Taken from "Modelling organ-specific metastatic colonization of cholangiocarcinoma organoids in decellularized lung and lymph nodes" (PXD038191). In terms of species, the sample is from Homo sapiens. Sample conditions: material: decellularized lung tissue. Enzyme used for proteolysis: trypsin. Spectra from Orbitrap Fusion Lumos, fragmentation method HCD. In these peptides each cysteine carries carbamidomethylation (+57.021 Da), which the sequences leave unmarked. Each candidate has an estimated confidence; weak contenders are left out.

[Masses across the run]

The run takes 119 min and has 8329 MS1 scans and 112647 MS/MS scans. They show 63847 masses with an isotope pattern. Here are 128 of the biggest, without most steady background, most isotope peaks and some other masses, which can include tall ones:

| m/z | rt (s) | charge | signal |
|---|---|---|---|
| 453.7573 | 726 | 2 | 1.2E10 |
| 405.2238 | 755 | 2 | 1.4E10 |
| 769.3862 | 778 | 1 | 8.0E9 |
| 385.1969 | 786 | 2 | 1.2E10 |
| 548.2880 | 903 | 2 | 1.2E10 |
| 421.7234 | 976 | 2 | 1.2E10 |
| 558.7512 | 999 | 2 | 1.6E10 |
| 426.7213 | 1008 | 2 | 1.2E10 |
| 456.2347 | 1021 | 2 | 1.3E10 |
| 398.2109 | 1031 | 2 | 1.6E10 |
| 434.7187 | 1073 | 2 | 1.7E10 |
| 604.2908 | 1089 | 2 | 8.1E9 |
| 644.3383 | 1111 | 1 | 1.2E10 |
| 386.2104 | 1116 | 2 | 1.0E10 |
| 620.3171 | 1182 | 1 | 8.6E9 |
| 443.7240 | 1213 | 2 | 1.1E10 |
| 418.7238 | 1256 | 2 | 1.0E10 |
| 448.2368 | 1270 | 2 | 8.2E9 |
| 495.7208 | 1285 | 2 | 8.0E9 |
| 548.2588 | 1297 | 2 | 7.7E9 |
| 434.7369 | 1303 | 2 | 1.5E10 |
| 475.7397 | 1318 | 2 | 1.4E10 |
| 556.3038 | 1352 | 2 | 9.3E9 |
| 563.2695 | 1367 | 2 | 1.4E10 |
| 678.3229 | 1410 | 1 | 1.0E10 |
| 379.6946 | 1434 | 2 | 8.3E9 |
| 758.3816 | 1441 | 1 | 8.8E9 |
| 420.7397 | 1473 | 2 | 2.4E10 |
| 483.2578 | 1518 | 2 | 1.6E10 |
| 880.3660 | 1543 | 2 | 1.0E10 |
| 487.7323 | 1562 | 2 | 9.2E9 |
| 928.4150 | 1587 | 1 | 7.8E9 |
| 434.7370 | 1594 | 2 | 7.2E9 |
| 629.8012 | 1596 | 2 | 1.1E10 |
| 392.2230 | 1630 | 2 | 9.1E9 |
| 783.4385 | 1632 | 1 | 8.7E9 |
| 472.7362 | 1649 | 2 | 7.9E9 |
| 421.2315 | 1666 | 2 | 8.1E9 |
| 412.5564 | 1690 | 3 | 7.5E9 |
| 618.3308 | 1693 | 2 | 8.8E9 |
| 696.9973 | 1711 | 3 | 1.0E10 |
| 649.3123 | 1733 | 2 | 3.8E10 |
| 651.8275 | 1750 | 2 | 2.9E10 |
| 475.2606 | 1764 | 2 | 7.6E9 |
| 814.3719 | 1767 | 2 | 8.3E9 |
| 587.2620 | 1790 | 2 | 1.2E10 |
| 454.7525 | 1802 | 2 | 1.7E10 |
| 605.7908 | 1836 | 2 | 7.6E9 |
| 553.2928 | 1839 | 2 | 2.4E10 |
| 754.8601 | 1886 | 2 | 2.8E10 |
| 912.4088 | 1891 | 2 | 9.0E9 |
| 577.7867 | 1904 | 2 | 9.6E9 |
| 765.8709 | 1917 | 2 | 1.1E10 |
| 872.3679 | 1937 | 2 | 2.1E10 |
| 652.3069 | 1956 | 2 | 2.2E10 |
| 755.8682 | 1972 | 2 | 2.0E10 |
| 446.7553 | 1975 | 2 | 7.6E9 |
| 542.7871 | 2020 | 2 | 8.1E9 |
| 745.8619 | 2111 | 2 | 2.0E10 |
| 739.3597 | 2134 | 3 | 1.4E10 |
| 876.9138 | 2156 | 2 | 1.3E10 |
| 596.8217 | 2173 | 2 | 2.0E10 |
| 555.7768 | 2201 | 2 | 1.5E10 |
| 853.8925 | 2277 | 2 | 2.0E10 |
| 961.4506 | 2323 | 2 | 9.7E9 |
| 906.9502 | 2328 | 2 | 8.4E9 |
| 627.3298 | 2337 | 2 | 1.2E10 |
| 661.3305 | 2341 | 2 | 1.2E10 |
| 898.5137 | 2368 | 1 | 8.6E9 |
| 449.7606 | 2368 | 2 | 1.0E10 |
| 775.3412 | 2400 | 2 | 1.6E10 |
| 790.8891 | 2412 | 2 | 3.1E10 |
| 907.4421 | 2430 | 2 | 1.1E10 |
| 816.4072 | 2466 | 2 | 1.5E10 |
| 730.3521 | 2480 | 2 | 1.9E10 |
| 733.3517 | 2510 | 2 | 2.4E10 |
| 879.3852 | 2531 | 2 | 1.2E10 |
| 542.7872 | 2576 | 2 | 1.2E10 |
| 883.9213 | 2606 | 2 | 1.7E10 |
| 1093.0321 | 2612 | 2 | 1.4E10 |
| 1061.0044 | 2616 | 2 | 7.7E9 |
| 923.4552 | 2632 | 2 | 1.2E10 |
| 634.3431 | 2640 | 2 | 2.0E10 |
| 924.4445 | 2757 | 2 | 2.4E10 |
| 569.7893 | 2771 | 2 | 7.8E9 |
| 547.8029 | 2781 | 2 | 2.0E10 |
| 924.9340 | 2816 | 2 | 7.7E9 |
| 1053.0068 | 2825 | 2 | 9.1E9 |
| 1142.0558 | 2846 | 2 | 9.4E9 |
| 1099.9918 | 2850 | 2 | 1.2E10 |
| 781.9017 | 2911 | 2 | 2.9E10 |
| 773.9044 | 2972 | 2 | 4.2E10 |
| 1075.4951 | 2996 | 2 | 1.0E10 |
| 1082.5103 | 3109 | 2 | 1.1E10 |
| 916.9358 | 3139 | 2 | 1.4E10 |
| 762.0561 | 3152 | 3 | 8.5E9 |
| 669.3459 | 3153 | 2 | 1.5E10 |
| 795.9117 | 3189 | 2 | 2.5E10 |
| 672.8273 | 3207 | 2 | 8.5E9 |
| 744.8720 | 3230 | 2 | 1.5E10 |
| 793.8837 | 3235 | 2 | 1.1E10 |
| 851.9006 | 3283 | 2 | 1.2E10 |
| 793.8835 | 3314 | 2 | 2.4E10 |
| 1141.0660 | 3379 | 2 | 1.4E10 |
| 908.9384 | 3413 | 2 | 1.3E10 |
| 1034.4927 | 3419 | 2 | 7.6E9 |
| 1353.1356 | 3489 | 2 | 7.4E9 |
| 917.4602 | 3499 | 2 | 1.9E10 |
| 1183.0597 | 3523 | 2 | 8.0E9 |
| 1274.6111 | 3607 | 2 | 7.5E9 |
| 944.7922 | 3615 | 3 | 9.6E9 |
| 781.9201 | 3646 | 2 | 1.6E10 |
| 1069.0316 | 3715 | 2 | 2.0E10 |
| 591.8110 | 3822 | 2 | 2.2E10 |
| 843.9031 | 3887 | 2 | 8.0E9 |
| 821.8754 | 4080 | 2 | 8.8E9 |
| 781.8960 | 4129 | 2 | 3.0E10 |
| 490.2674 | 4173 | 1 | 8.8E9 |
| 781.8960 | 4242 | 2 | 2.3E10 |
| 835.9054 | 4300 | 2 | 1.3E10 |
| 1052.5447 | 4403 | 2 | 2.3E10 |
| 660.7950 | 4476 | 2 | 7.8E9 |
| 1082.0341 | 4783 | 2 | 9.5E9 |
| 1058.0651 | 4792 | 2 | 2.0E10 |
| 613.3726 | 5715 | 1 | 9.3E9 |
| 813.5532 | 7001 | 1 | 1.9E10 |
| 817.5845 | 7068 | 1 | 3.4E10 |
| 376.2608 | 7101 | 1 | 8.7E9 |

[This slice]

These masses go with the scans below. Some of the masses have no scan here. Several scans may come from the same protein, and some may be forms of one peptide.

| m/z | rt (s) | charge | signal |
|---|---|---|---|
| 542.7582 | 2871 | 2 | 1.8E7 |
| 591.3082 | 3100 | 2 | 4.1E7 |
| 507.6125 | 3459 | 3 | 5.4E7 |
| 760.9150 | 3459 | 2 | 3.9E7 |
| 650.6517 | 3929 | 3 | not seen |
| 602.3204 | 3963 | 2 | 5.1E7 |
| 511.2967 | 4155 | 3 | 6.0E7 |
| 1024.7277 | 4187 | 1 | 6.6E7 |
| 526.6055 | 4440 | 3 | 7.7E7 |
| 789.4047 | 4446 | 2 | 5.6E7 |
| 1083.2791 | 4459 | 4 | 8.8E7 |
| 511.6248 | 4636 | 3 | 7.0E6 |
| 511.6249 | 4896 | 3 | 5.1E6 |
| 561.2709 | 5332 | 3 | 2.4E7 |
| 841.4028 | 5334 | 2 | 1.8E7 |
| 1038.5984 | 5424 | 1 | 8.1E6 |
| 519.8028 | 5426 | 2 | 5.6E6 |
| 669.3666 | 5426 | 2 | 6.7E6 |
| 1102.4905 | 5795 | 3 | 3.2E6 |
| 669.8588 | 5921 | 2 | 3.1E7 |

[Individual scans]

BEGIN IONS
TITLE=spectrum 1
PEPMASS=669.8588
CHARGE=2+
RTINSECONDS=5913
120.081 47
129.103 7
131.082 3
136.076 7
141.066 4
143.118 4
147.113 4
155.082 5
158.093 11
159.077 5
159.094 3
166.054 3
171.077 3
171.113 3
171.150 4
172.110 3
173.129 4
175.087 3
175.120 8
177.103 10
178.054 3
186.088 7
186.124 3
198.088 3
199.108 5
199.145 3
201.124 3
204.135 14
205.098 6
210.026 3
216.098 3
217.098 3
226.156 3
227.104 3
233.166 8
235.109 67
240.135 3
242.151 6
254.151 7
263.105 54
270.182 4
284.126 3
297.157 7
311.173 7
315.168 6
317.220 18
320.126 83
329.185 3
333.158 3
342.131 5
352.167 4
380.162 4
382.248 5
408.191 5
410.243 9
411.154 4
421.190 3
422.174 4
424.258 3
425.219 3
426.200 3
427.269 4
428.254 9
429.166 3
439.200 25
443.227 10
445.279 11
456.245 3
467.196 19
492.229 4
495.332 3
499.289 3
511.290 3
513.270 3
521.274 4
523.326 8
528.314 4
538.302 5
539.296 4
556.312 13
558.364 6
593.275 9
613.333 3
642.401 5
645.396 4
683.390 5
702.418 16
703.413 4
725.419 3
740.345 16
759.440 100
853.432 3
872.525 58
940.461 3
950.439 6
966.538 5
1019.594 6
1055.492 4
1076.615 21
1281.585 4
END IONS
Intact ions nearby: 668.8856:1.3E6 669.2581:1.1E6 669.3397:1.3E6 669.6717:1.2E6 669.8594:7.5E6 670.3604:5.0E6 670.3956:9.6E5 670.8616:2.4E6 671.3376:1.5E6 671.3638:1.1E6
Top hit: N(deam)FGFIGGSLQIGK [confident]
Source protein: Collagen alpha-6(VI) chain (COL6A6, A6NMZ7)
Interpreted peaks: 120.081 (immonium F) | 129.103 (y1-H2O) | 143.118 (internal IG-CO) | 147.113 (y1) | 171.113 (internal IG) | 173.129 (internal SL-CO) | 177.103 (internal FG-CO) | 186.124 (y2-H2O) | 201.124 (internal SL) | 204.135 (y2) | 205.098 (internal FG) | 235.109 (a2) | 242.151 (internal LQ) | 263.105 (b2) | 311.173 (internal SLQ-H2O) | 315.168 (internal IGGS) | 317.220 (y3) | 320.126 (b3) | 329.185 (internal SLQ) | 352.167 (internal FGF) | 427.269 (y4-H2O) | 428.254 (y4-NH3) | 439.200 (a4) | 445.279 (y4) | 467.196 (b4) | 558.364 (y5) | 645.396 (y6) | 702.418 (y7) | 759.440 (y8) | 872.525 (y9) | 1019.594 (y10) | 1076.615 (y11)

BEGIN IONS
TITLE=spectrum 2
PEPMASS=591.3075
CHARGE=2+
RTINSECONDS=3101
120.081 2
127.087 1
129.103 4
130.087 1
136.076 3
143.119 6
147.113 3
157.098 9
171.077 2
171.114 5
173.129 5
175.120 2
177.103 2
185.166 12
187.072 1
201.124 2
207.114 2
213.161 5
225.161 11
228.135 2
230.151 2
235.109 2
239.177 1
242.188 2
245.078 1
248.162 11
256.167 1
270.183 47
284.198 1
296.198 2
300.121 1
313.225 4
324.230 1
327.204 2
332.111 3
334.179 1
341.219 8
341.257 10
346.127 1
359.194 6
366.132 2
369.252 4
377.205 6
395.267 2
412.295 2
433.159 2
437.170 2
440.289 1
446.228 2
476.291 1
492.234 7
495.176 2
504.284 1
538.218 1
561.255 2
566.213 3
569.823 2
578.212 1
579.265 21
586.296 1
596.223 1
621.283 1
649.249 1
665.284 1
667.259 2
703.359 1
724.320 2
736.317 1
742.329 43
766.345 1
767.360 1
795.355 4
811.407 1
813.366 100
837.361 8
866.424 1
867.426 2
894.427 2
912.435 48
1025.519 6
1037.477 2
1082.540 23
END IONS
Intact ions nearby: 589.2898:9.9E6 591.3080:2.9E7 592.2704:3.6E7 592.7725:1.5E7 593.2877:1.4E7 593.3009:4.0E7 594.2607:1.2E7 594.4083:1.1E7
Top hit: VGLVAYSN(deam)ETK [confident]
Source protein: Collagen alpha-6(VI) chain (COL6A6, A6NMZ7)
Interpreted peaks: 129.103 (a2) | 130.087 (y1-NH3) | 136.076 (immonium Y) | 143.119 (internal GL-CO) | 147.113 (y1) | 157.098 (b2) | 171.114 (internal GL) | 185.166 (internal LV-CO) | 207.114 (internal AY-CO) | 213.161 (internal LV) | 230.151 (y2-H2O) | 235.109 (internal AY) | 242.188 (a3) | 245.078 (internal N(deam)E) | 248.162 (y2) | 270.183 (b3) | 284.198 (internal LVA) | 332.111 (internal SN(deam)E) | 334.179 (internal VAY) | 341.219 (internal GLVA) | 341.257 (a4) | 346.127 (internal N(deam)ET) | 359.194 (y3-H2O) | 366.132 (internal YSN(deam)) | 369.252 (b4) | 377.205 (y3) | 412.295 (a5) | 433.159 (internal SN(deam)ET) | 437.170 (internal AYSN(deam)) | 440.289 (b5) | 492.234 (y4) | 495.176 (internal YSN(deam)E) | 561.255 (y5-H2O) | 579.265 (y5) | 724.320 (y6-H2O) | 742.329 (y6) | 795.355 (y7-H2O) | 813.366 (y7) | 894.427 (y8-H2O) | 912.435 (y8) | 1025.519 (y9) | 1082.540 (y10)

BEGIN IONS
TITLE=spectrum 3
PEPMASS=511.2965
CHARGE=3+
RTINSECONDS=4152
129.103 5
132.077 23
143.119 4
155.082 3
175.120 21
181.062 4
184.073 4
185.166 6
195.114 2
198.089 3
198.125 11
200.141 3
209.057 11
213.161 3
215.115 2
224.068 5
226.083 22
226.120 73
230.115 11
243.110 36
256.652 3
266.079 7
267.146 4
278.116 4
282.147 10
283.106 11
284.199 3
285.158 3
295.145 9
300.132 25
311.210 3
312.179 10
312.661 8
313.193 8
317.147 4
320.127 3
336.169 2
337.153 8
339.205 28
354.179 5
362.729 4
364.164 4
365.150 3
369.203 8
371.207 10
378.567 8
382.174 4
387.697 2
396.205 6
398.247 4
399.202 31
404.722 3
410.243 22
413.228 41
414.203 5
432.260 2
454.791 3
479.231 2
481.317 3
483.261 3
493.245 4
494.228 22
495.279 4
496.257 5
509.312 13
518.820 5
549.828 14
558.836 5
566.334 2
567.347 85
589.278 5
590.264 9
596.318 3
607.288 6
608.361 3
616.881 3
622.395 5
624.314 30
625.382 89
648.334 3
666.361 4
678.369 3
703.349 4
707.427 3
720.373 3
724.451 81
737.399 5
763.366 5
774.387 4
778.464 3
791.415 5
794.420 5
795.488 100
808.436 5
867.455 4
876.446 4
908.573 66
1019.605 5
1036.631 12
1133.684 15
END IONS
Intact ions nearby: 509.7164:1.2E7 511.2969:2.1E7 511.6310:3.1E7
Top hit: NQGVPQIAVLVTHR [confident]
Source protein: Collagen alpha-6(VI) chain (COL6A6, A6NMZ7)
Interpreted peaks: 175.120 (y1) | 185.166 (internal VL-CO) | 198.125 (internal PQ-CO) | 213.161 (internal VL) | 215.115 (a2) | 226.083 (b2-NH3) | 226.120 (internal PQ) | 243.110 (b2) | 256.652 (y4(2+)) | 283.106 (b3-NH3) | 284.199 (internal IAV) | 285.158 (internal QGV) | 300.132 (b3) | 312.179 (y2) | 313.193 (y5(2+)) | 339.205 (internal PQI) | 362.729 (y6(2+)) | 371.207 (a4) | 382.174 (b4-NH3) | 396.205 (y3-NH3) | 398.247 (y7(2+)) | 399.202 (b4) | 410.243 (internal PQIA) | 413.228 (y3) | 454.791 (y8(2+)) | 479.231 (b5-NH3) | 496.257 (b5) | 509.312 (internal PQIAV) | 518.820 (y9(2+)) | 558.836 (y10-NH3(2+)) | 567.347 (y10(2+)) | 596.318 (a6) | 607.288 (b6-NH3) | 608.361 (y5-NH3) | 616.881 (y11(2+)) | 622.395 (internal PQIAVL) | 624.314 (b6) | 625.382 (y5) | 707.427 (y6-NH3) | 720.373 (b7-NH3) | 724.451 (y6) | 737.399 (b7) | 778.464 (y7-NH3) | 791.415 (b8-NH3) | 795.488 (y7) | 808.436 (b8) | 908.573 (y8) | 1019.605 (y9-NH3) | 1036.631 (y9) | 1133.684 (y10)

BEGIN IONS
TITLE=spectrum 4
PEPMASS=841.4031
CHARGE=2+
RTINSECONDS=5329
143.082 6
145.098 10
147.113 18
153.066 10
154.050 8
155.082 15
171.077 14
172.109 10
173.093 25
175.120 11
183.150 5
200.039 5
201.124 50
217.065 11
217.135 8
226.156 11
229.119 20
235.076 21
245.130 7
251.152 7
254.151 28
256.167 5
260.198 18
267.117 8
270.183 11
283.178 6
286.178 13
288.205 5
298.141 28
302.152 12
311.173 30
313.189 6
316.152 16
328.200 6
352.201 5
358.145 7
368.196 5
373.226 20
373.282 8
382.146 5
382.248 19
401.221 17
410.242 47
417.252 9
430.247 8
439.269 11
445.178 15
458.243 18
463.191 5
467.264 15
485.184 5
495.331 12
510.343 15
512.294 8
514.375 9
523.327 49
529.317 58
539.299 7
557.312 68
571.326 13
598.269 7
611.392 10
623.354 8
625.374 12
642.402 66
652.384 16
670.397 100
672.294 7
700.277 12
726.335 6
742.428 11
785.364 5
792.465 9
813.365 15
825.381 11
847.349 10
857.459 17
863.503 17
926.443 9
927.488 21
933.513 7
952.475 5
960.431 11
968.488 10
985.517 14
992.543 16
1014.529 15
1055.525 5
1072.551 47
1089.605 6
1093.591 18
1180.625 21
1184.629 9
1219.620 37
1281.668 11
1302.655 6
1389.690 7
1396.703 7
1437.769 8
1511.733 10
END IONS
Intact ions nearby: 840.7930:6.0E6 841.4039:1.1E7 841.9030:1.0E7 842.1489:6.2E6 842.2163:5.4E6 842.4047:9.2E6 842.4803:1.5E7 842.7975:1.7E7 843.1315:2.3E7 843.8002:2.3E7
Top hit: DLSM(ox)FSQN(deam)MTHIIK [confident]
Source protein: Collagen alpha-6(VI) chain (COL6A6, A6NMZ7)
Interpreted peaks: 147.113 (y1) | 201.124 (a2) | 229.119 (b2) | 260.198 (y2) | 298.141 (b3-H2O) | 316.152 (b3) | 352.201 (internal THI) | 373.282 (y3) | 382.146 (internal SM(ox)F) | 445.178 (b4-H2O) | 463.191 (b4) | 485.184 (internal N(deam)MTH) | 510.343 (y4) | 611.392 (y5) | 742.428 (y6) | 857.459 (y7) | 968.488 (y8-NH3) | 985.517 (y8) | 1055.525 (y9-NH3) | 1072.551 (y9) | 1219.620 (y10) | 1302.655 (y11-CH4SO) | 1389.690 (y12-CH4SO)

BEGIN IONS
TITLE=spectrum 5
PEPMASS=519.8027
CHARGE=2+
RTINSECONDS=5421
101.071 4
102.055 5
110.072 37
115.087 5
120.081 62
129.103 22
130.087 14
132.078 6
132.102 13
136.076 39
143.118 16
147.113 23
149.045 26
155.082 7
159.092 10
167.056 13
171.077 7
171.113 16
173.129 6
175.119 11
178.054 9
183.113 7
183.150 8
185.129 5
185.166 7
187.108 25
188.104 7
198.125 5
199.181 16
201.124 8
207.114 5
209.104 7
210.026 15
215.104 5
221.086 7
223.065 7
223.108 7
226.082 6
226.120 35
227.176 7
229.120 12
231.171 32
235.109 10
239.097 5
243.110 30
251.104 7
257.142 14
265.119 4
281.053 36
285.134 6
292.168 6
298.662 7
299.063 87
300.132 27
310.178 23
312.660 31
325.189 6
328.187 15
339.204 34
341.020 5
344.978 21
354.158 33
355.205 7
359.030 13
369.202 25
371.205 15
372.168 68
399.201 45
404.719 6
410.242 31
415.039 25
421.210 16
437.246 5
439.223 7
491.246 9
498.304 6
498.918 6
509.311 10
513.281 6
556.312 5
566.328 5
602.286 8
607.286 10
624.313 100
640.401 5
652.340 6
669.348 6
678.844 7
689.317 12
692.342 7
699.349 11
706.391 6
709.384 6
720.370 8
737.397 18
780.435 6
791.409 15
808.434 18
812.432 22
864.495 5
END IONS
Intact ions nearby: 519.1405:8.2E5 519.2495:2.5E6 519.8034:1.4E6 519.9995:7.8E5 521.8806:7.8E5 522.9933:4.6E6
Compared with scan 3, the neutral mass is about 493.28 Da lighter. The peaks in common include scan 3's b2, b3, b4, b6, b7 and b8. Moved by the same mass: scan 3's y5 to 132.102 (y1 here), y6 to 231.171 (y2 here), y10 to 640.401 (y6 here).
Top hit: NQGVPQIAVL [confident]
Source protein: Collagen alpha-6(VI) chain (COL6A6, A6NMZ7)
Interpreted peaks: 101.071 (immonium Q) | 132.102 (y1) | 226.082 (b2-NH3) | 231.171 (y2) | 243.110 (b2) | 300.132 (b3) | 325.189 (internal VPQ) | 339.204 (internal PQI) | 371.205 (a4) | 399.201 (b4) | 410.242 (internal PQIA) | 509.311 (internal PQIAV) | 607.286 (b6-NH3) | 624.313 (b6) | 640.401 (y6) | 720.370 (b7-NH3) | 737.397 (b7) | 780.435 (a8) | 791.409 (b8-NH3) | 808.434 (b8)

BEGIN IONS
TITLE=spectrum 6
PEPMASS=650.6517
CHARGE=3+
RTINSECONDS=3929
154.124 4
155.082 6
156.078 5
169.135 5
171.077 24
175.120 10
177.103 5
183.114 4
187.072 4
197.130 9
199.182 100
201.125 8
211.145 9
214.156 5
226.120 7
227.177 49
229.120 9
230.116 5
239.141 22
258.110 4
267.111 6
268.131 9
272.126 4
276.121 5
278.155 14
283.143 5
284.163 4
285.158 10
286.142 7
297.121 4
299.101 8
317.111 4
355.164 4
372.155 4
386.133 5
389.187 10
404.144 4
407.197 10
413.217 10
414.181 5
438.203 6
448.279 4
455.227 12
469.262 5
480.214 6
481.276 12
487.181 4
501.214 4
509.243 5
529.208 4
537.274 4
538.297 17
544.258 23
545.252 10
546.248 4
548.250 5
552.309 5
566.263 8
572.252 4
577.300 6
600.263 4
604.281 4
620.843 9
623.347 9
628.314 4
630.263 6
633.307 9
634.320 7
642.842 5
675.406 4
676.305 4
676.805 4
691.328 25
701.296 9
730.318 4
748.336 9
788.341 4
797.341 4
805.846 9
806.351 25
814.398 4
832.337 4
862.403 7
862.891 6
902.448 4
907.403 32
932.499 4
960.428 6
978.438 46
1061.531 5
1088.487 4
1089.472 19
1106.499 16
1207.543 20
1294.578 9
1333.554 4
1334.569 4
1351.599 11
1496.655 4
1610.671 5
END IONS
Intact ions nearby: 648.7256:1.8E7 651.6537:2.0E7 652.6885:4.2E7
Top hit: LLIDGSGSTQATDFHEMK [confident]
Source protein: Collagen alpha-6(VI) chain (COL6A6, A6NMZ7)
Interpreted peaks: 199.182 (a2) | 201.125 (internal ID-CO) | 227.177 (b2) | 229.120 (internal ID) | 230.116 (internal TQ) | 267.111 (internal HE) | 278.155 (y2) | 286.142 (internal IDG) | 317.111 (internal DGSG) | 389.187 (y3-H2O) | 407.197 (y3) | 414.181 (internal FHE) | 501.214 (internal TDFH) | 529.208 (internal DFHE) | 544.258 (y4) | 604.281 (y10(2+)) | 676.305 (y12(2+)) | 676.805 (y12(2+) iso1) | 691.328 (y5) | 748.336 (y14(2+)) | 788.341 (y6-H2O) | 805.846 (y15(2+)) | 806.351 (y6) | 907.403 (y7) | 960.428 (y8-H2O) | 978.438 (y8) | 1088.487 (y9-H2O) | 1089.472 (y9-NH3) | 1106.499 (y9) | 1207.543 (y10) | 1294.578 (y11) | 1334.569 (y12-NH3) | 1351.599 (y12) | 1610.671 (y15)

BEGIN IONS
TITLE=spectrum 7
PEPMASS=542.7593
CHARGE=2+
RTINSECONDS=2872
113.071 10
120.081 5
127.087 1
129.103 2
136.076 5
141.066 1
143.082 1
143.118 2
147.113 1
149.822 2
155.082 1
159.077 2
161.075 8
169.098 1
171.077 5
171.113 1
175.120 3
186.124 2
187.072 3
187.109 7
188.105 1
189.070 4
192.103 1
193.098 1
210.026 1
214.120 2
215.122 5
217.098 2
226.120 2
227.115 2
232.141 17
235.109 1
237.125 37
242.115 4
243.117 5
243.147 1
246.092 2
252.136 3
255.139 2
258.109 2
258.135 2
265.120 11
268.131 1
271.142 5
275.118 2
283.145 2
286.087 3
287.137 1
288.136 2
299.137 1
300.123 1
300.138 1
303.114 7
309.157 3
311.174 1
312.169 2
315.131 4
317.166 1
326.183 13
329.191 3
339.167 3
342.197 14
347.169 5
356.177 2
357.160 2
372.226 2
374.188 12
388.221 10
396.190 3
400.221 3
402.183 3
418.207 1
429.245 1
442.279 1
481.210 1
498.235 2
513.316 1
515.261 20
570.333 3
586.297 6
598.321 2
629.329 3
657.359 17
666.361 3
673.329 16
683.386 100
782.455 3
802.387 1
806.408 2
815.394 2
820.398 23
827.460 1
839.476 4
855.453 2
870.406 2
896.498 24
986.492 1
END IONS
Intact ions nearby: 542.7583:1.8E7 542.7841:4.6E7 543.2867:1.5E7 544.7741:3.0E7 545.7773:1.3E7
Top hit: TYFSAPAN(deam)GR [confident]
Source protein: Collagen alpha-6(VI) chain (COL6A6, A6NMZ7)
Interpreted peaks: 120.081 (immonium F) | 136.076 (immonium Y) | 175.120 (y1) | 232.141 (y2) | 237.125 (a2) | 258.135 (y5(2+)) | 265.120 (b2) | 347.169 (y3) | 418.207 (y4) | 481.210 (b4-H2O) | 498.235 (y5-NH3) | 515.261 (y5) | 586.297 (y6) | 673.329 (y7) | 802.387 (y8-H2O) | 820.398 (y8)

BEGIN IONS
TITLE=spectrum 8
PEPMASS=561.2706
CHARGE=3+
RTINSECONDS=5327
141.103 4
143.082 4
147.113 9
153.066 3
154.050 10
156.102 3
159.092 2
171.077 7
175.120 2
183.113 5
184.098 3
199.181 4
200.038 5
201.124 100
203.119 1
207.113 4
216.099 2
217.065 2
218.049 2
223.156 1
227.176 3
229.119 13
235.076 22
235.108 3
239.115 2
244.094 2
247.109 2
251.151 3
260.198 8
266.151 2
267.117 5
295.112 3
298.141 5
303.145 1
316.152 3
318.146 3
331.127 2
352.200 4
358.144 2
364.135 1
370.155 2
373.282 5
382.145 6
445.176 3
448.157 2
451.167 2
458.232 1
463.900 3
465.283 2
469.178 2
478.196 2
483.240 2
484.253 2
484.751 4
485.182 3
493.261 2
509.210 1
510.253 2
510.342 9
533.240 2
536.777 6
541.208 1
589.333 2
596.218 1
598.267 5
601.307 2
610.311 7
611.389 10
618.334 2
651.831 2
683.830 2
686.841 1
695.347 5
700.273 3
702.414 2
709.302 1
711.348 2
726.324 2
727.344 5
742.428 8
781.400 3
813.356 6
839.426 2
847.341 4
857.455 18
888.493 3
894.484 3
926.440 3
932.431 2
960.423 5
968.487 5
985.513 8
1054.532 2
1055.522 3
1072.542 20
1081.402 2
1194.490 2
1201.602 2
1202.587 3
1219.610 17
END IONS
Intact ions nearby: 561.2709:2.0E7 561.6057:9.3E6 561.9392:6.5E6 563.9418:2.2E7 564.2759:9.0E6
The same neutral mass as scan 4, at another charge and at about the same time. Recurring here: that scan's y3, y4, y5, y6, y7, y8, y9 and y10.
Top hit: DLSM(ox)FSQN(deam)MTHIIK [confident]
Source protein: Collagen alpha-6(VI) chain (COL6A6, A6NMZ7)
Interpreted peaks: 147.113 (y1) | 199.181 (internal II-CO) | 201.124 (a2) | 207.113 (internal FS-CO) | 216.099 (internal SQ) | 217.065 (internal SM(ox)-H2O) | 223.156 (internal HI-CO) | 227.176 (internal II) | 229.119 (b2) | 235.076 (internal SM(ox)) | 235.108 (internal FS) | 239.115 (internal TH) | 244.094 (internal QN(deam)) | 251.151 (internal HI) | 260.198 (y2) | 267.117 (internal M(ox)F-CO) | 295.112 (internal M(ox)F) | 298.141 (b3-H2O) | 316.152 (b3) | 331.127 (internal SQN(deam)) | 352.200 (internal THI) | 364.135 (internal SM(ox)F-H2O) | 370.155 (internal MTH) | 373.282 (y3) | 382.145 (internal SM(ox)F) | 445.176 (b4-H2O) | 465.283 (internal THII) | 469.178 (internal SM(ox)FS) | 478.196 (internal FSQN(deam)) | 483.240 (internal MTHI) | 484.253 (y8-H2O(2+)) | 484.751 (y8-NH3(2+)) | 485.182 (internal N(deam)MTH) | 493.261 (y8(2+)) | 510.342 (y4) | 536.777 (y9(2+)) | 601.307 (y10-H2O(2+)) | 610.311 (y10(2+)) | 611.389 (y5) | 651.831 (y11-CH4SO(2+)) | 683.830 (y11(2+)) | 695.347 (y12-CH4SO(2+)) | 727.344 (y12(2+)) | 742.428 (y6) | 857.455 (y7) | 968.487 (y8-NH3) | 985.513 (y8) | 1054.532 (y9-H2O) | 1055.522 (y9-NH3) | 1072.542 (y9) | 1201.602 (y10-H2O) | 1202.587 (y10-NH3) | 1219.610 (y10)

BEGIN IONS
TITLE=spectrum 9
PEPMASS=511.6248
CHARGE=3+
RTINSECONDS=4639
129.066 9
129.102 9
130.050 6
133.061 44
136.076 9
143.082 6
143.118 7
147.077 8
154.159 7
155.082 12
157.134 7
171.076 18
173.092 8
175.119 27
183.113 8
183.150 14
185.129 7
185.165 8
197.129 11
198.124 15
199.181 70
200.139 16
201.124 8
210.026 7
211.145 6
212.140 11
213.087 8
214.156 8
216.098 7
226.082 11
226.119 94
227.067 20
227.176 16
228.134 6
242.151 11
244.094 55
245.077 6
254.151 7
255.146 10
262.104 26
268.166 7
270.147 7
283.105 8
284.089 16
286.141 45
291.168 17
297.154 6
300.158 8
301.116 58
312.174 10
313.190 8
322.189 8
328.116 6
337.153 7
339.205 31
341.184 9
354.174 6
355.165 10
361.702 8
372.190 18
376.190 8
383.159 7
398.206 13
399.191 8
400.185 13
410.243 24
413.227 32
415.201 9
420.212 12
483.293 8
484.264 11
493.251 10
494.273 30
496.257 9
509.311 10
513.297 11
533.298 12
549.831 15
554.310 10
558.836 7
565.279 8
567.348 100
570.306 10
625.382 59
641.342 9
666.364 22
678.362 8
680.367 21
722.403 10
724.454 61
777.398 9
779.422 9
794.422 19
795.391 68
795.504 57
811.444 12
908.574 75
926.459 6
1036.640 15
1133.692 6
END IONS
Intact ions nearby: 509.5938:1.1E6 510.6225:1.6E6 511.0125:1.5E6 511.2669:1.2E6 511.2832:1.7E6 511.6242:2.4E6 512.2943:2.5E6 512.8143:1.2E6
Against scan 3, the neutral mass is about 0.98 Da heavier. The peaks in common include that scan's y3, y5, y5(2+), y6, y8, y9, y10 and y10(2+). Moved by the same mass: scan 3's b2 to 244.094, b3 to 301.116, b4 to 400.185.
Top hit: N(deam)QGVPQIAVLVTHR [leaning]; or NQ(deam)GVPQIAVLVTHR [doubtful]
These differ only in where the modification sits.
Source protein: Collagen alpha-6(VI) chain (COL6A6, A6NMZ7)
Interpreted peaks for the leading candidate: 175.119 (y1) | 216.098 (a2) | 226.082 (b2-H2O) | 227.067 (b2-NH3) | 244.094 (b2) | 254.151 (internal GVP) | 283.105 (b3-H2O) | 284.089 (b3-NH3) | 301.116 (b3) | 312.174 (y2) | 313.190 (y5(2+)) | 339.205 (internal PQI) | 372.190 (a4) | 383.159 (b4-NH3) | 400.185 (b4) | 410.243 (internal PQIA) | 413.227 (y3) | 509.311 (internal PQIAV) | 558.836 (y10-NH3(2+)) | 567.348 (y10(2+)) | 625.382 (y5) | 724.454 (y6) | 908.574 (y8) | 1036.640 (y9) | 1133.692 (y10)

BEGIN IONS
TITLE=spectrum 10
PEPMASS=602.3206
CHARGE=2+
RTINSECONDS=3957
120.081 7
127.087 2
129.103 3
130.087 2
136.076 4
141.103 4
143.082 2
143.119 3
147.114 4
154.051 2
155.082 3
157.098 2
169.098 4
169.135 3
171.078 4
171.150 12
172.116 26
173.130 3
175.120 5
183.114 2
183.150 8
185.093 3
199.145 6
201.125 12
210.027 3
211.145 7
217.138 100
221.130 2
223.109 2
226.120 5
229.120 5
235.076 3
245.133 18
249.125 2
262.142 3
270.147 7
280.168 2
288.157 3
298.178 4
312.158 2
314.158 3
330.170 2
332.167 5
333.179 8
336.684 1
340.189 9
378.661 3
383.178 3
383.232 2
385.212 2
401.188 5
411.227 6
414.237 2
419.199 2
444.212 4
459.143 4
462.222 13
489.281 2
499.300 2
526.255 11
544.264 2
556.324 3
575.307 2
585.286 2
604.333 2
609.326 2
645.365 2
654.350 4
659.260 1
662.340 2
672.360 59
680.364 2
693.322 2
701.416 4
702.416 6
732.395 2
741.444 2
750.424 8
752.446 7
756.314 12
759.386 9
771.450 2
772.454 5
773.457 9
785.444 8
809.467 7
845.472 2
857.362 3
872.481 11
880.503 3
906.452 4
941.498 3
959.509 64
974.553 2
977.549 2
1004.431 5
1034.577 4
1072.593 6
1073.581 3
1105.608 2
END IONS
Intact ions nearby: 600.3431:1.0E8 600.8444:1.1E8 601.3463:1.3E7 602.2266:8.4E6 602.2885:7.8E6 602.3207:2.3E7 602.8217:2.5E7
Top hit: MISSLPIEADK [confident]
Source protein: Collagen alpha-6(VI) chain (COL6A6, A6NMZ7)
Interpreted peaks: 129.103 (y1-H2O) | 130.087 (y1-NH3) | 147.114 (y1) | 173.130 (internal IS-CO) | 183.114 (internal IS-H2O) | 183.150 (internal LP-CO) | 201.125 (internal IS) | 211.145 (internal LP) | 217.138 (a2) | 245.133 (b2) | 262.142 (y2) | 280.168 (internal SLP-H2O) | 288.157 (y5(2+)) | 298.178 (internal SLP) | 314.158 (b3-H2O) | 332.167 (b3) | 333.179 (y3) | 336.684 (y6(2+)) | 340.189 (internal PIE) | 385.212 (internal SSLP) | 401.188 (b4-H2O) | 411.227 (internal PIEA) | 419.199 (b4) | 444.212 (y4-H2O) | 462.222 (y4) | 526.255 (internal PIEAD) | 575.307 (y5) | 654.350 (y6-H2O) | 672.360 (y6) | 785.444 (y7) | 872.481 (y8) | 941.498 (y9-H2O) | 959.509 (y9) | 1072.593 (y10)

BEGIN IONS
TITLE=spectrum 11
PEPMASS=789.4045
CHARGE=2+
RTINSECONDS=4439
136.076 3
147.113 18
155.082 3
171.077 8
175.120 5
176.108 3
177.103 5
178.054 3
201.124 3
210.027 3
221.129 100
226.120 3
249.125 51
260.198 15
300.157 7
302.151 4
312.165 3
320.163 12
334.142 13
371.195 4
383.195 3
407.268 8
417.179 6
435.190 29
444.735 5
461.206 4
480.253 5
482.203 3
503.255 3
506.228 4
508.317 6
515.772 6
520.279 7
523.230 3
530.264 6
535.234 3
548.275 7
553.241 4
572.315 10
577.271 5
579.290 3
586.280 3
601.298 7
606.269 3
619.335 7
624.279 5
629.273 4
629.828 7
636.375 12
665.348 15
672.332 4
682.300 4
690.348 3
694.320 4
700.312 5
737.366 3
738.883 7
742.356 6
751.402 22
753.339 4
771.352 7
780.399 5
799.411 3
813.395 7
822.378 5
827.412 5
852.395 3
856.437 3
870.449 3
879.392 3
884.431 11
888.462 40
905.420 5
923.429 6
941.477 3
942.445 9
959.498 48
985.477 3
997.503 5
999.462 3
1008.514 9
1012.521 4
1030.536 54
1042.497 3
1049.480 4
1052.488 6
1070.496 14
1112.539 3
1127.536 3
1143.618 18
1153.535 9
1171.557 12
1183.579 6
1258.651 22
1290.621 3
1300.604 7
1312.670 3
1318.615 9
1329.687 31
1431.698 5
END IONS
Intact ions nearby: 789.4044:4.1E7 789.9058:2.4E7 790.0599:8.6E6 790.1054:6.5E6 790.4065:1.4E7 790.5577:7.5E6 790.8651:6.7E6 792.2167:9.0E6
Top hit: TFADLAAHN(deam)QTFLK [confident]
Source protein: Collagen alpha-6(VI) chain (COL6A6, A6NMZ7)
Interpreted peaks: 147.113 (y1) | 221.129 (a2) | 249.125 (b2) | 260.198 (y2) | 300.157 (internal ADL) | 302.151 (b3-H2O) | 320.163 (b3) | 334.142 (internal FAD) | 371.195 (internal ADLA) | 407.268 (y3) | 417.179 (b4-H2O) | 435.190 (b4) | 444.735 (y7(2+)) | 480.253 (y8(2+)) | 482.203 (internal HN(deam)QT) | 508.317 (y4) | 515.772 (y9(2+)) | 520.279 (a5) | 530.264 (b5-H2O) | 548.275 (b5) | 572.315 (y10(2+)) | 577.271 (b11-H2O(2+)) | 586.280 (b11(2+)) | 601.298 (b6-H2O) | 629.828 (y11(2+)) | 636.375 (y5) | 665.348 (y12(2+)) | 672.332 (b7-H2O) | 690.348 (b7) | 738.883 (y13(2+)) | 751.402 (y6) | 780.399 (prec-H2O(2+)) | 799.411 (a8) | 827.412 (b8) | 870.449 (y7-H2O) | 888.462 (y7) | 942.445 (b9) | 959.498 (y8) | 1012.521 (y9-H2O) | 1030.536 (y9) | 1042.497 (a10) | 1052.488 (b10-H2O) | 1070.496 (b10) | 1143.618 (y10) | 1153.535 (b11-H2O) | 1258.651 (y11) | 1290.621 (a12) | 1300.604 (b12-H2O) | 1312.670 (y12-NH3) | 1318.615 (b12) | 1329.687 (y12) | 1431.698 (b13)

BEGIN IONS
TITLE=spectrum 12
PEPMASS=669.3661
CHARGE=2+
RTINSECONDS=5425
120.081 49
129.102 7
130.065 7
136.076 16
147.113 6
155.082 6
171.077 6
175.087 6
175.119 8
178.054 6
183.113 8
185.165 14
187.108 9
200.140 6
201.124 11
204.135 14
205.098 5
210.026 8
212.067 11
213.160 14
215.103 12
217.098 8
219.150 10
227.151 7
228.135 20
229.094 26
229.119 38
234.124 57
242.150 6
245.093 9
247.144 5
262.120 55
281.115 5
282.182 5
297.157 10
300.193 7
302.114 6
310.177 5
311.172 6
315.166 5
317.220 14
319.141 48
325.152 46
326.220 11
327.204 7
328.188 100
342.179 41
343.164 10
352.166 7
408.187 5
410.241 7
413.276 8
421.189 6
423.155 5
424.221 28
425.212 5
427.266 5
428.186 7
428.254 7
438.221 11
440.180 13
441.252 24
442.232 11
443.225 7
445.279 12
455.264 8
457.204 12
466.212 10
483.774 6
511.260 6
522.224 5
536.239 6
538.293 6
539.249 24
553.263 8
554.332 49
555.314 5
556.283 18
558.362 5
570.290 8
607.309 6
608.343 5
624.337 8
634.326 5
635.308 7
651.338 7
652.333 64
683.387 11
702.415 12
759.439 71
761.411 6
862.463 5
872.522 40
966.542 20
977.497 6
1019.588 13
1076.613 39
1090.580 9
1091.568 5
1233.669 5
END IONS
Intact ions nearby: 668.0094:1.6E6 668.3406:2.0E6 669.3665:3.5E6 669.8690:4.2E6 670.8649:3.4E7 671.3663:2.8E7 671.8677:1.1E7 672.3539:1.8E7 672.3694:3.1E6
Compared with scan 1, this peptide measures about 0.99 Da lighter. Recurring here: that scan's y3, y4, y5, y7, y8, y9, y10 and y11. Shifted by that mass: that scan's b2 to 262.120, b3 to 319.141, b4 to 466.212.
Top hit: NFGFIGGSLQIGK [confident]
Source protein: Collagen alpha-6(VI) chain (COL6A6, A6NMZ7)
Interpreted peaks: 120.081 (immonium F) | 129.102 (y1-H2O) | 147.113 (y1) | 187.108 (y2-NH3) | 204.135 (y2) | 228.135 (internal IGG) | 234.124 (a2) | 245.093 (b2-NH3) | 262.120 (b2) | 300.193 (y3-NH3) | 302.114 (b3-NH3) | 315.166 (internal IGGS) | 317.220 (y3) | 319.141 (b3) | 352.166 (internal FGF) | 427.266 (y4-H2O) | 428.254 (y4-NH3) | 445.279 (y4) | 466.212 (b4) | 558.362 (y5) | 702.415 (y7) | 759.439 (y8) | 872.522 (y9) | 1019.588 (y10) | 1076.613 (y11)

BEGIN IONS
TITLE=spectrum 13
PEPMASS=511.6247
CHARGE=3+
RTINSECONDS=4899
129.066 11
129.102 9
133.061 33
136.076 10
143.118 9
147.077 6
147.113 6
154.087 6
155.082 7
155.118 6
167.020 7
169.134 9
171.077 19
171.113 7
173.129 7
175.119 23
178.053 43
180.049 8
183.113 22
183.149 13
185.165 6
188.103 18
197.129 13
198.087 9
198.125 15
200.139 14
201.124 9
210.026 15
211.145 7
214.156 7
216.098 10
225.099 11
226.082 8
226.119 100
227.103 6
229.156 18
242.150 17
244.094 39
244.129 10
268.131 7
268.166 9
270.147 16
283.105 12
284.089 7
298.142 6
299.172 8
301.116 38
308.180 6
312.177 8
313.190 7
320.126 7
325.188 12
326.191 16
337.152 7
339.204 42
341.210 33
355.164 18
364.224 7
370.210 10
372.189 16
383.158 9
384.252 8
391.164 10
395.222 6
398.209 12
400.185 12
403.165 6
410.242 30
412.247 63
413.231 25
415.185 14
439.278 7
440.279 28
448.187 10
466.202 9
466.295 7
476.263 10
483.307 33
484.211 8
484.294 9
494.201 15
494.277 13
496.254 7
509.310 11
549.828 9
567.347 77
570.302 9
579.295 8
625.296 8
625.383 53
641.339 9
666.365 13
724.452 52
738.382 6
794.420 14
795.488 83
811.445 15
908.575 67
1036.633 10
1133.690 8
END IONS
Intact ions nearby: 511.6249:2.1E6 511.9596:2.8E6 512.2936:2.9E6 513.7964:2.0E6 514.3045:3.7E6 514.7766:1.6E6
Against scan 3, the neutral mass is about 0.98 Da heavier. Shared peaks include scan 3's y5, y5(2+), y6, y7, y8, y9, y10 and y10(2+). Moved by the same mass: scan 3's b2 to 244.094, b3 to 301.116, b4 to 400.185, b6 to 625.296, b7 to 738.382.
Top hit: N(deam)QGVPQIAVLVTHR [leaning]; or NQ(deam)GVPQIAVLVTHR [doubtful]
These differ only in where the modification sits.
Source protein: Collagen alpha-6(VI) chain (COL6A6, A6NMZ7)
Interpreted peaks for the leading candidate: 175.119 (y1) | 216.098 (a2) | 226.082 (b2-H2O) | 244.094 (b2) | 283.105 (b3-H2O) | 284.089 (b3-NH3) | 301.116 (b3) | 312.177 (y2) | 313.190 (y5(2+)) | 325.188 (internal VPQ) | 339.204 (internal PQI) | 372.189 (a4) | 383.158 (b4-NH3) | 395.222 (y3-H2O) | 400.185 (b4) | 410.242 (internal PQIA) | 413.231 (y3) | 509.310 (internal PQIAV) | 567.347 (y10(2+)) | 625.296 (b6) | 625.383 (y5) | 724.452 (y6) | 738.382 (b7) | 795.488 (y7) | 908.575 (y8) | 1036.633 (y9) | 1133.690 (y10)

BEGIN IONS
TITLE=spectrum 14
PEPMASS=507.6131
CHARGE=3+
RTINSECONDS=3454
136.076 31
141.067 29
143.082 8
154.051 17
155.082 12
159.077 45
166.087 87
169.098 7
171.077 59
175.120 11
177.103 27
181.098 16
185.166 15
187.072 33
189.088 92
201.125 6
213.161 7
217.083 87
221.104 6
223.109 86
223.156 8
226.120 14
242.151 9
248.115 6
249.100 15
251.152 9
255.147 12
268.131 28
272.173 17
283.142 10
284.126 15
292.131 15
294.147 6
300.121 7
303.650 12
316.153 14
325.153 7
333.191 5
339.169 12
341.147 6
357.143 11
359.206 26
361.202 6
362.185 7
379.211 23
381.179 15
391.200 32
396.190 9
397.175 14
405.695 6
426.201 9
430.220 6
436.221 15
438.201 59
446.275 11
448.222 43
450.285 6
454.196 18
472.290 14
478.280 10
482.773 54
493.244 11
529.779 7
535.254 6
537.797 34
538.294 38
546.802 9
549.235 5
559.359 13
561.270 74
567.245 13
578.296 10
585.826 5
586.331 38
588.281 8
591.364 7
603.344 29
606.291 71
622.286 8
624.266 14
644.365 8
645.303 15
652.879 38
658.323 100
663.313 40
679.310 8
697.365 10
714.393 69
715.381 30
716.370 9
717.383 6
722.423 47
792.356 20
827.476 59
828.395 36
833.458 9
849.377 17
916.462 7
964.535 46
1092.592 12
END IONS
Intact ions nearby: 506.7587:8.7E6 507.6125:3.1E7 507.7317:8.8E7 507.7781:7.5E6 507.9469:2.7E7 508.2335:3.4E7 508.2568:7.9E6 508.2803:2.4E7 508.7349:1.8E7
Top hit: SEVLQHIQNLSPR [confident]
Source protein: Collagen alpha-6(VI) chain (COL6A6, A6NMZ7)
Interpreted peaks: 175.120 (y1) | 189.088 (a2) | 217.083 (b2) | 255.147 (y2-NH3) | 272.173 (y2) | 316.153 (b3) | 339.169 (b6-NH3(2+)) | 359.206 (y3) | 379.211 (internal LQH) | 472.290 (y4) | 478.280 (internal VLQH) | 482.773 (y8(2+)) | 537.797 (y9-H2O(2+)) | 538.294 (y9-NH3(2+)) | 546.802 (y9(2+)) | 586.331 (y5) | 603.344 (y10(2+)) | 644.365 (y11-NH3(2+)) | 652.879 (y11(2+)) | 697.365 (y6-NH3) | 714.393 (y6) | 827.476 (y7) | 964.535 (y8) | 1092.592 (y9)
Apparently also in the isolation window: YQYLLTGR (2+, m/z 507.28): 292.131 (b2) | 333.191 (y3) | 446.275 (y4) | 559.359 (y5) | 722.423 (y6)

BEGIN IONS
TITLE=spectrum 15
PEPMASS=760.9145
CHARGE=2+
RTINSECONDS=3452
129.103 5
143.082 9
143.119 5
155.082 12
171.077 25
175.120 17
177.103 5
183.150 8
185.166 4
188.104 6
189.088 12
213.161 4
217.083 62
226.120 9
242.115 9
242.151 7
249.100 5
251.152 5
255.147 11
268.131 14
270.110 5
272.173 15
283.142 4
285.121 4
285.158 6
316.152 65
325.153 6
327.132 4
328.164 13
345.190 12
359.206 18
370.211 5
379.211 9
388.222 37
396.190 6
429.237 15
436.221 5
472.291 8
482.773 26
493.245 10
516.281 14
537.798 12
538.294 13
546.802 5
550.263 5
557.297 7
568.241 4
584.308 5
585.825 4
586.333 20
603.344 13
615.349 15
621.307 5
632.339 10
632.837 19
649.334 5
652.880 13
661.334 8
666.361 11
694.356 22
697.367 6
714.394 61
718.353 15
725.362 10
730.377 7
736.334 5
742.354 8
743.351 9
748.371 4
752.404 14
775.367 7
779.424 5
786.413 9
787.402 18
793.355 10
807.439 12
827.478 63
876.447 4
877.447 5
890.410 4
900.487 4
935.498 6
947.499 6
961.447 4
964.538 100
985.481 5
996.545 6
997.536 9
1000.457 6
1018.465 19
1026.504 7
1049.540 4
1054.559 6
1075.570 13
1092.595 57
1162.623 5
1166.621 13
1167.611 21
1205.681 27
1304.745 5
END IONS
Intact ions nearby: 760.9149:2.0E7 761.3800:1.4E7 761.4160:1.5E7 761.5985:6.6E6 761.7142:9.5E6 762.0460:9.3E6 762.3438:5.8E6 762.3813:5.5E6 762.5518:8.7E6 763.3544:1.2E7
Same neutral mass as scan 14, at another charge and at about the same time. Shared peaks include scan 14's y6, y7, y8, y8(2+), y9, y9(2+), y10(2+) and y11(2+).
Top hit: SEVLQHIQNLSPR [confident]
Source protein: Collagen alpha-6(VI) chain (COL6A6, A6NMZ7)
Interpreted peaks: 175.120 (y1) | 185.166 (internal VL-CO) | 189.088 (a2) | 213.161 (internal VL) | 217.083 (b2) | 242.151 (internal LQ) | 251.152 (internal HI) | 255.147 (y2-NH3) | 272.173 (y2) | 316.152 (b3) | 359.206 (y3) | 379.211 (internal LQH) | 429.237 (b4) | 472.291 (y4) | 482.773 (y8(2+)) | 537.798 (y9-H2O(2+)) | 538.294 (y9-NH3(2+)) | 546.802 (y9(2+)) | 557.297 (b5) | 586.333 (y5) | 603.344 (y10(2+)) | 652.880 (y11(2+)) | 666.361 (a6) | 694.356 (b6) | 697.367 (y6-NH3) | 714.394 (y6) | 752.404 (prec-NH3(2+)) | 807.439 (b7) | 827.478 (y7) | 935.498 (b8) | 964.538 (y8) | 1049.540 (b9) | 1075.570 (y9-NH3) | 1092.595 (y9) | 1162.623 (b10) | 1205.681 (y10) | 1304.745 (y11)

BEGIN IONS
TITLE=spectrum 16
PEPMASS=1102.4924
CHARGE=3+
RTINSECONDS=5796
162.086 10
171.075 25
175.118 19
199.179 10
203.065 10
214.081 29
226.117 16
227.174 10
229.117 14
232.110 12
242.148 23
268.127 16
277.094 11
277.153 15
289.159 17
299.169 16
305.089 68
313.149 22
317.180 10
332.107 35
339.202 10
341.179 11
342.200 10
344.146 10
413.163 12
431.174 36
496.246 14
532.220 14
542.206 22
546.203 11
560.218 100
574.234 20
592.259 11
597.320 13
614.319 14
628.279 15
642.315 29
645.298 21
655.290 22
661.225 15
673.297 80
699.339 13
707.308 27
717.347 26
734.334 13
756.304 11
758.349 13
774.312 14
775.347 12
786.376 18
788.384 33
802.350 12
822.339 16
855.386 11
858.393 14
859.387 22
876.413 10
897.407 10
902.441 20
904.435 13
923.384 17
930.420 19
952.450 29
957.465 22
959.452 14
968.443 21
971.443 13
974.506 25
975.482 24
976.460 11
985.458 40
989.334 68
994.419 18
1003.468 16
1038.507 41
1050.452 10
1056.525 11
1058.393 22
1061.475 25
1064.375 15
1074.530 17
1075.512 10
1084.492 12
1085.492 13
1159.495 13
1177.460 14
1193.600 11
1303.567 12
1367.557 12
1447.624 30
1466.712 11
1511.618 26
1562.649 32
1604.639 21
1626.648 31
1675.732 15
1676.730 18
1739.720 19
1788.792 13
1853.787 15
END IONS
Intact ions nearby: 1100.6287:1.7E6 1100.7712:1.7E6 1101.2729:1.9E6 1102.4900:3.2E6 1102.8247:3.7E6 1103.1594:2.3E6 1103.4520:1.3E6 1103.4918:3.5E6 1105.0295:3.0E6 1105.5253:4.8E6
Top hit: SGCVDTEEADIYLLIDGSGSTQATDFHEM(ox)K [fairly confident]
Source protein: Collagen alpha-6(VI) chain (COL6A6, A6NMZ7)
Interpreted peaks: 277.094 (a3) | 305.089 (b3) | 496.246 (y4-CH4SO) | 707.308 (y5) | 822.339 (y6) | 859.387 (y7-CH4SO) | 923.384 (y7) | 930.420 (y8-CH4SO) | 994.419 (y8) | 1064.375 (b10) | 1177.460 (b11) | 1367.557 (y12) | 1447.624 (y14-CH4SO) | 1511.618 (y14) | 1562.649 (y15-CH4SO) | 1626.648 (y15) | 1675.732 (y16-CH4SO) | 1676.730 (y16-CH4SO iso1) | 1739.720 (y16)

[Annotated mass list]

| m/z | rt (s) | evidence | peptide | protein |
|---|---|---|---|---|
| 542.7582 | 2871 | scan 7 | TYFSAPAN(deam)GR | COL6A6 |
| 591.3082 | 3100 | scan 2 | VGLVAYSN(deam)ETK | COL6A6 |
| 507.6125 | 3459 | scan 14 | SEVLQHIQNLSPR | COL6A6 |
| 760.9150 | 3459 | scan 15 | SEVLQHIQNLSPR | COL6A6 |
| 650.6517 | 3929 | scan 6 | LLIDGSGSTQATDFHEMK | COL6A6 |
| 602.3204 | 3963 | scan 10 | MISSLPIEADK | COL6A6 |
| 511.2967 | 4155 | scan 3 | NQGVPQIAVLVTHR | COL6A6 |
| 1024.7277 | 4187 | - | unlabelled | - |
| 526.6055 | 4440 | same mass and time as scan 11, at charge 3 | TFADLAAHN(deam)QTFLK | COL6A6 |
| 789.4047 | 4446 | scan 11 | TFADLAAHN(deam)QTFLK | COL6A6 |
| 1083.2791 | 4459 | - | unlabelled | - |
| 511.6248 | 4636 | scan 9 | N(deam)QGVPQIAVLVTHR (site uncertain) | COL6A6 |
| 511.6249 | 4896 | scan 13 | N(deam)QGVPQIAVLVTHR (site uncertain) | COL6A6 |
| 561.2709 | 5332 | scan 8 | DLSM(ox)FSQN(deam)MTHIIK | COL6A6 |
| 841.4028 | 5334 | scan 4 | DLSM(ox)FSQN(deam)MTHIIK | COL6A6 |
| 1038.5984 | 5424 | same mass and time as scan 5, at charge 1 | NQGVPQIAVL | COL6A6 |
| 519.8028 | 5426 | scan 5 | NQGVPQIAVL | COL6A6 |
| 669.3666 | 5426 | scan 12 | NFGFIGGSLQIGK | COL6A6 |
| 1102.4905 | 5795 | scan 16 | SGCVDTEEADIYLLIDGSGSTQATDFHEM(ox)K | COL6A6 |
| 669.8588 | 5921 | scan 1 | N(deam)FGFIGGSLQIGK | COL6A6 |

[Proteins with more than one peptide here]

- Scans 1, 2, 3, 4, 5, 6, 7, 8, 9, 10, 11, 12, 13, 14, 15 and 16: 11 peptides of Collagen alpha-6(VI) chain (COL6A6, A6NMZ7). These scans cover residues 53-63, 97-109, 117-126, 191-204, 268-278, 290-302, 329-342, 392-405 and 427-456 of its 2263 residues.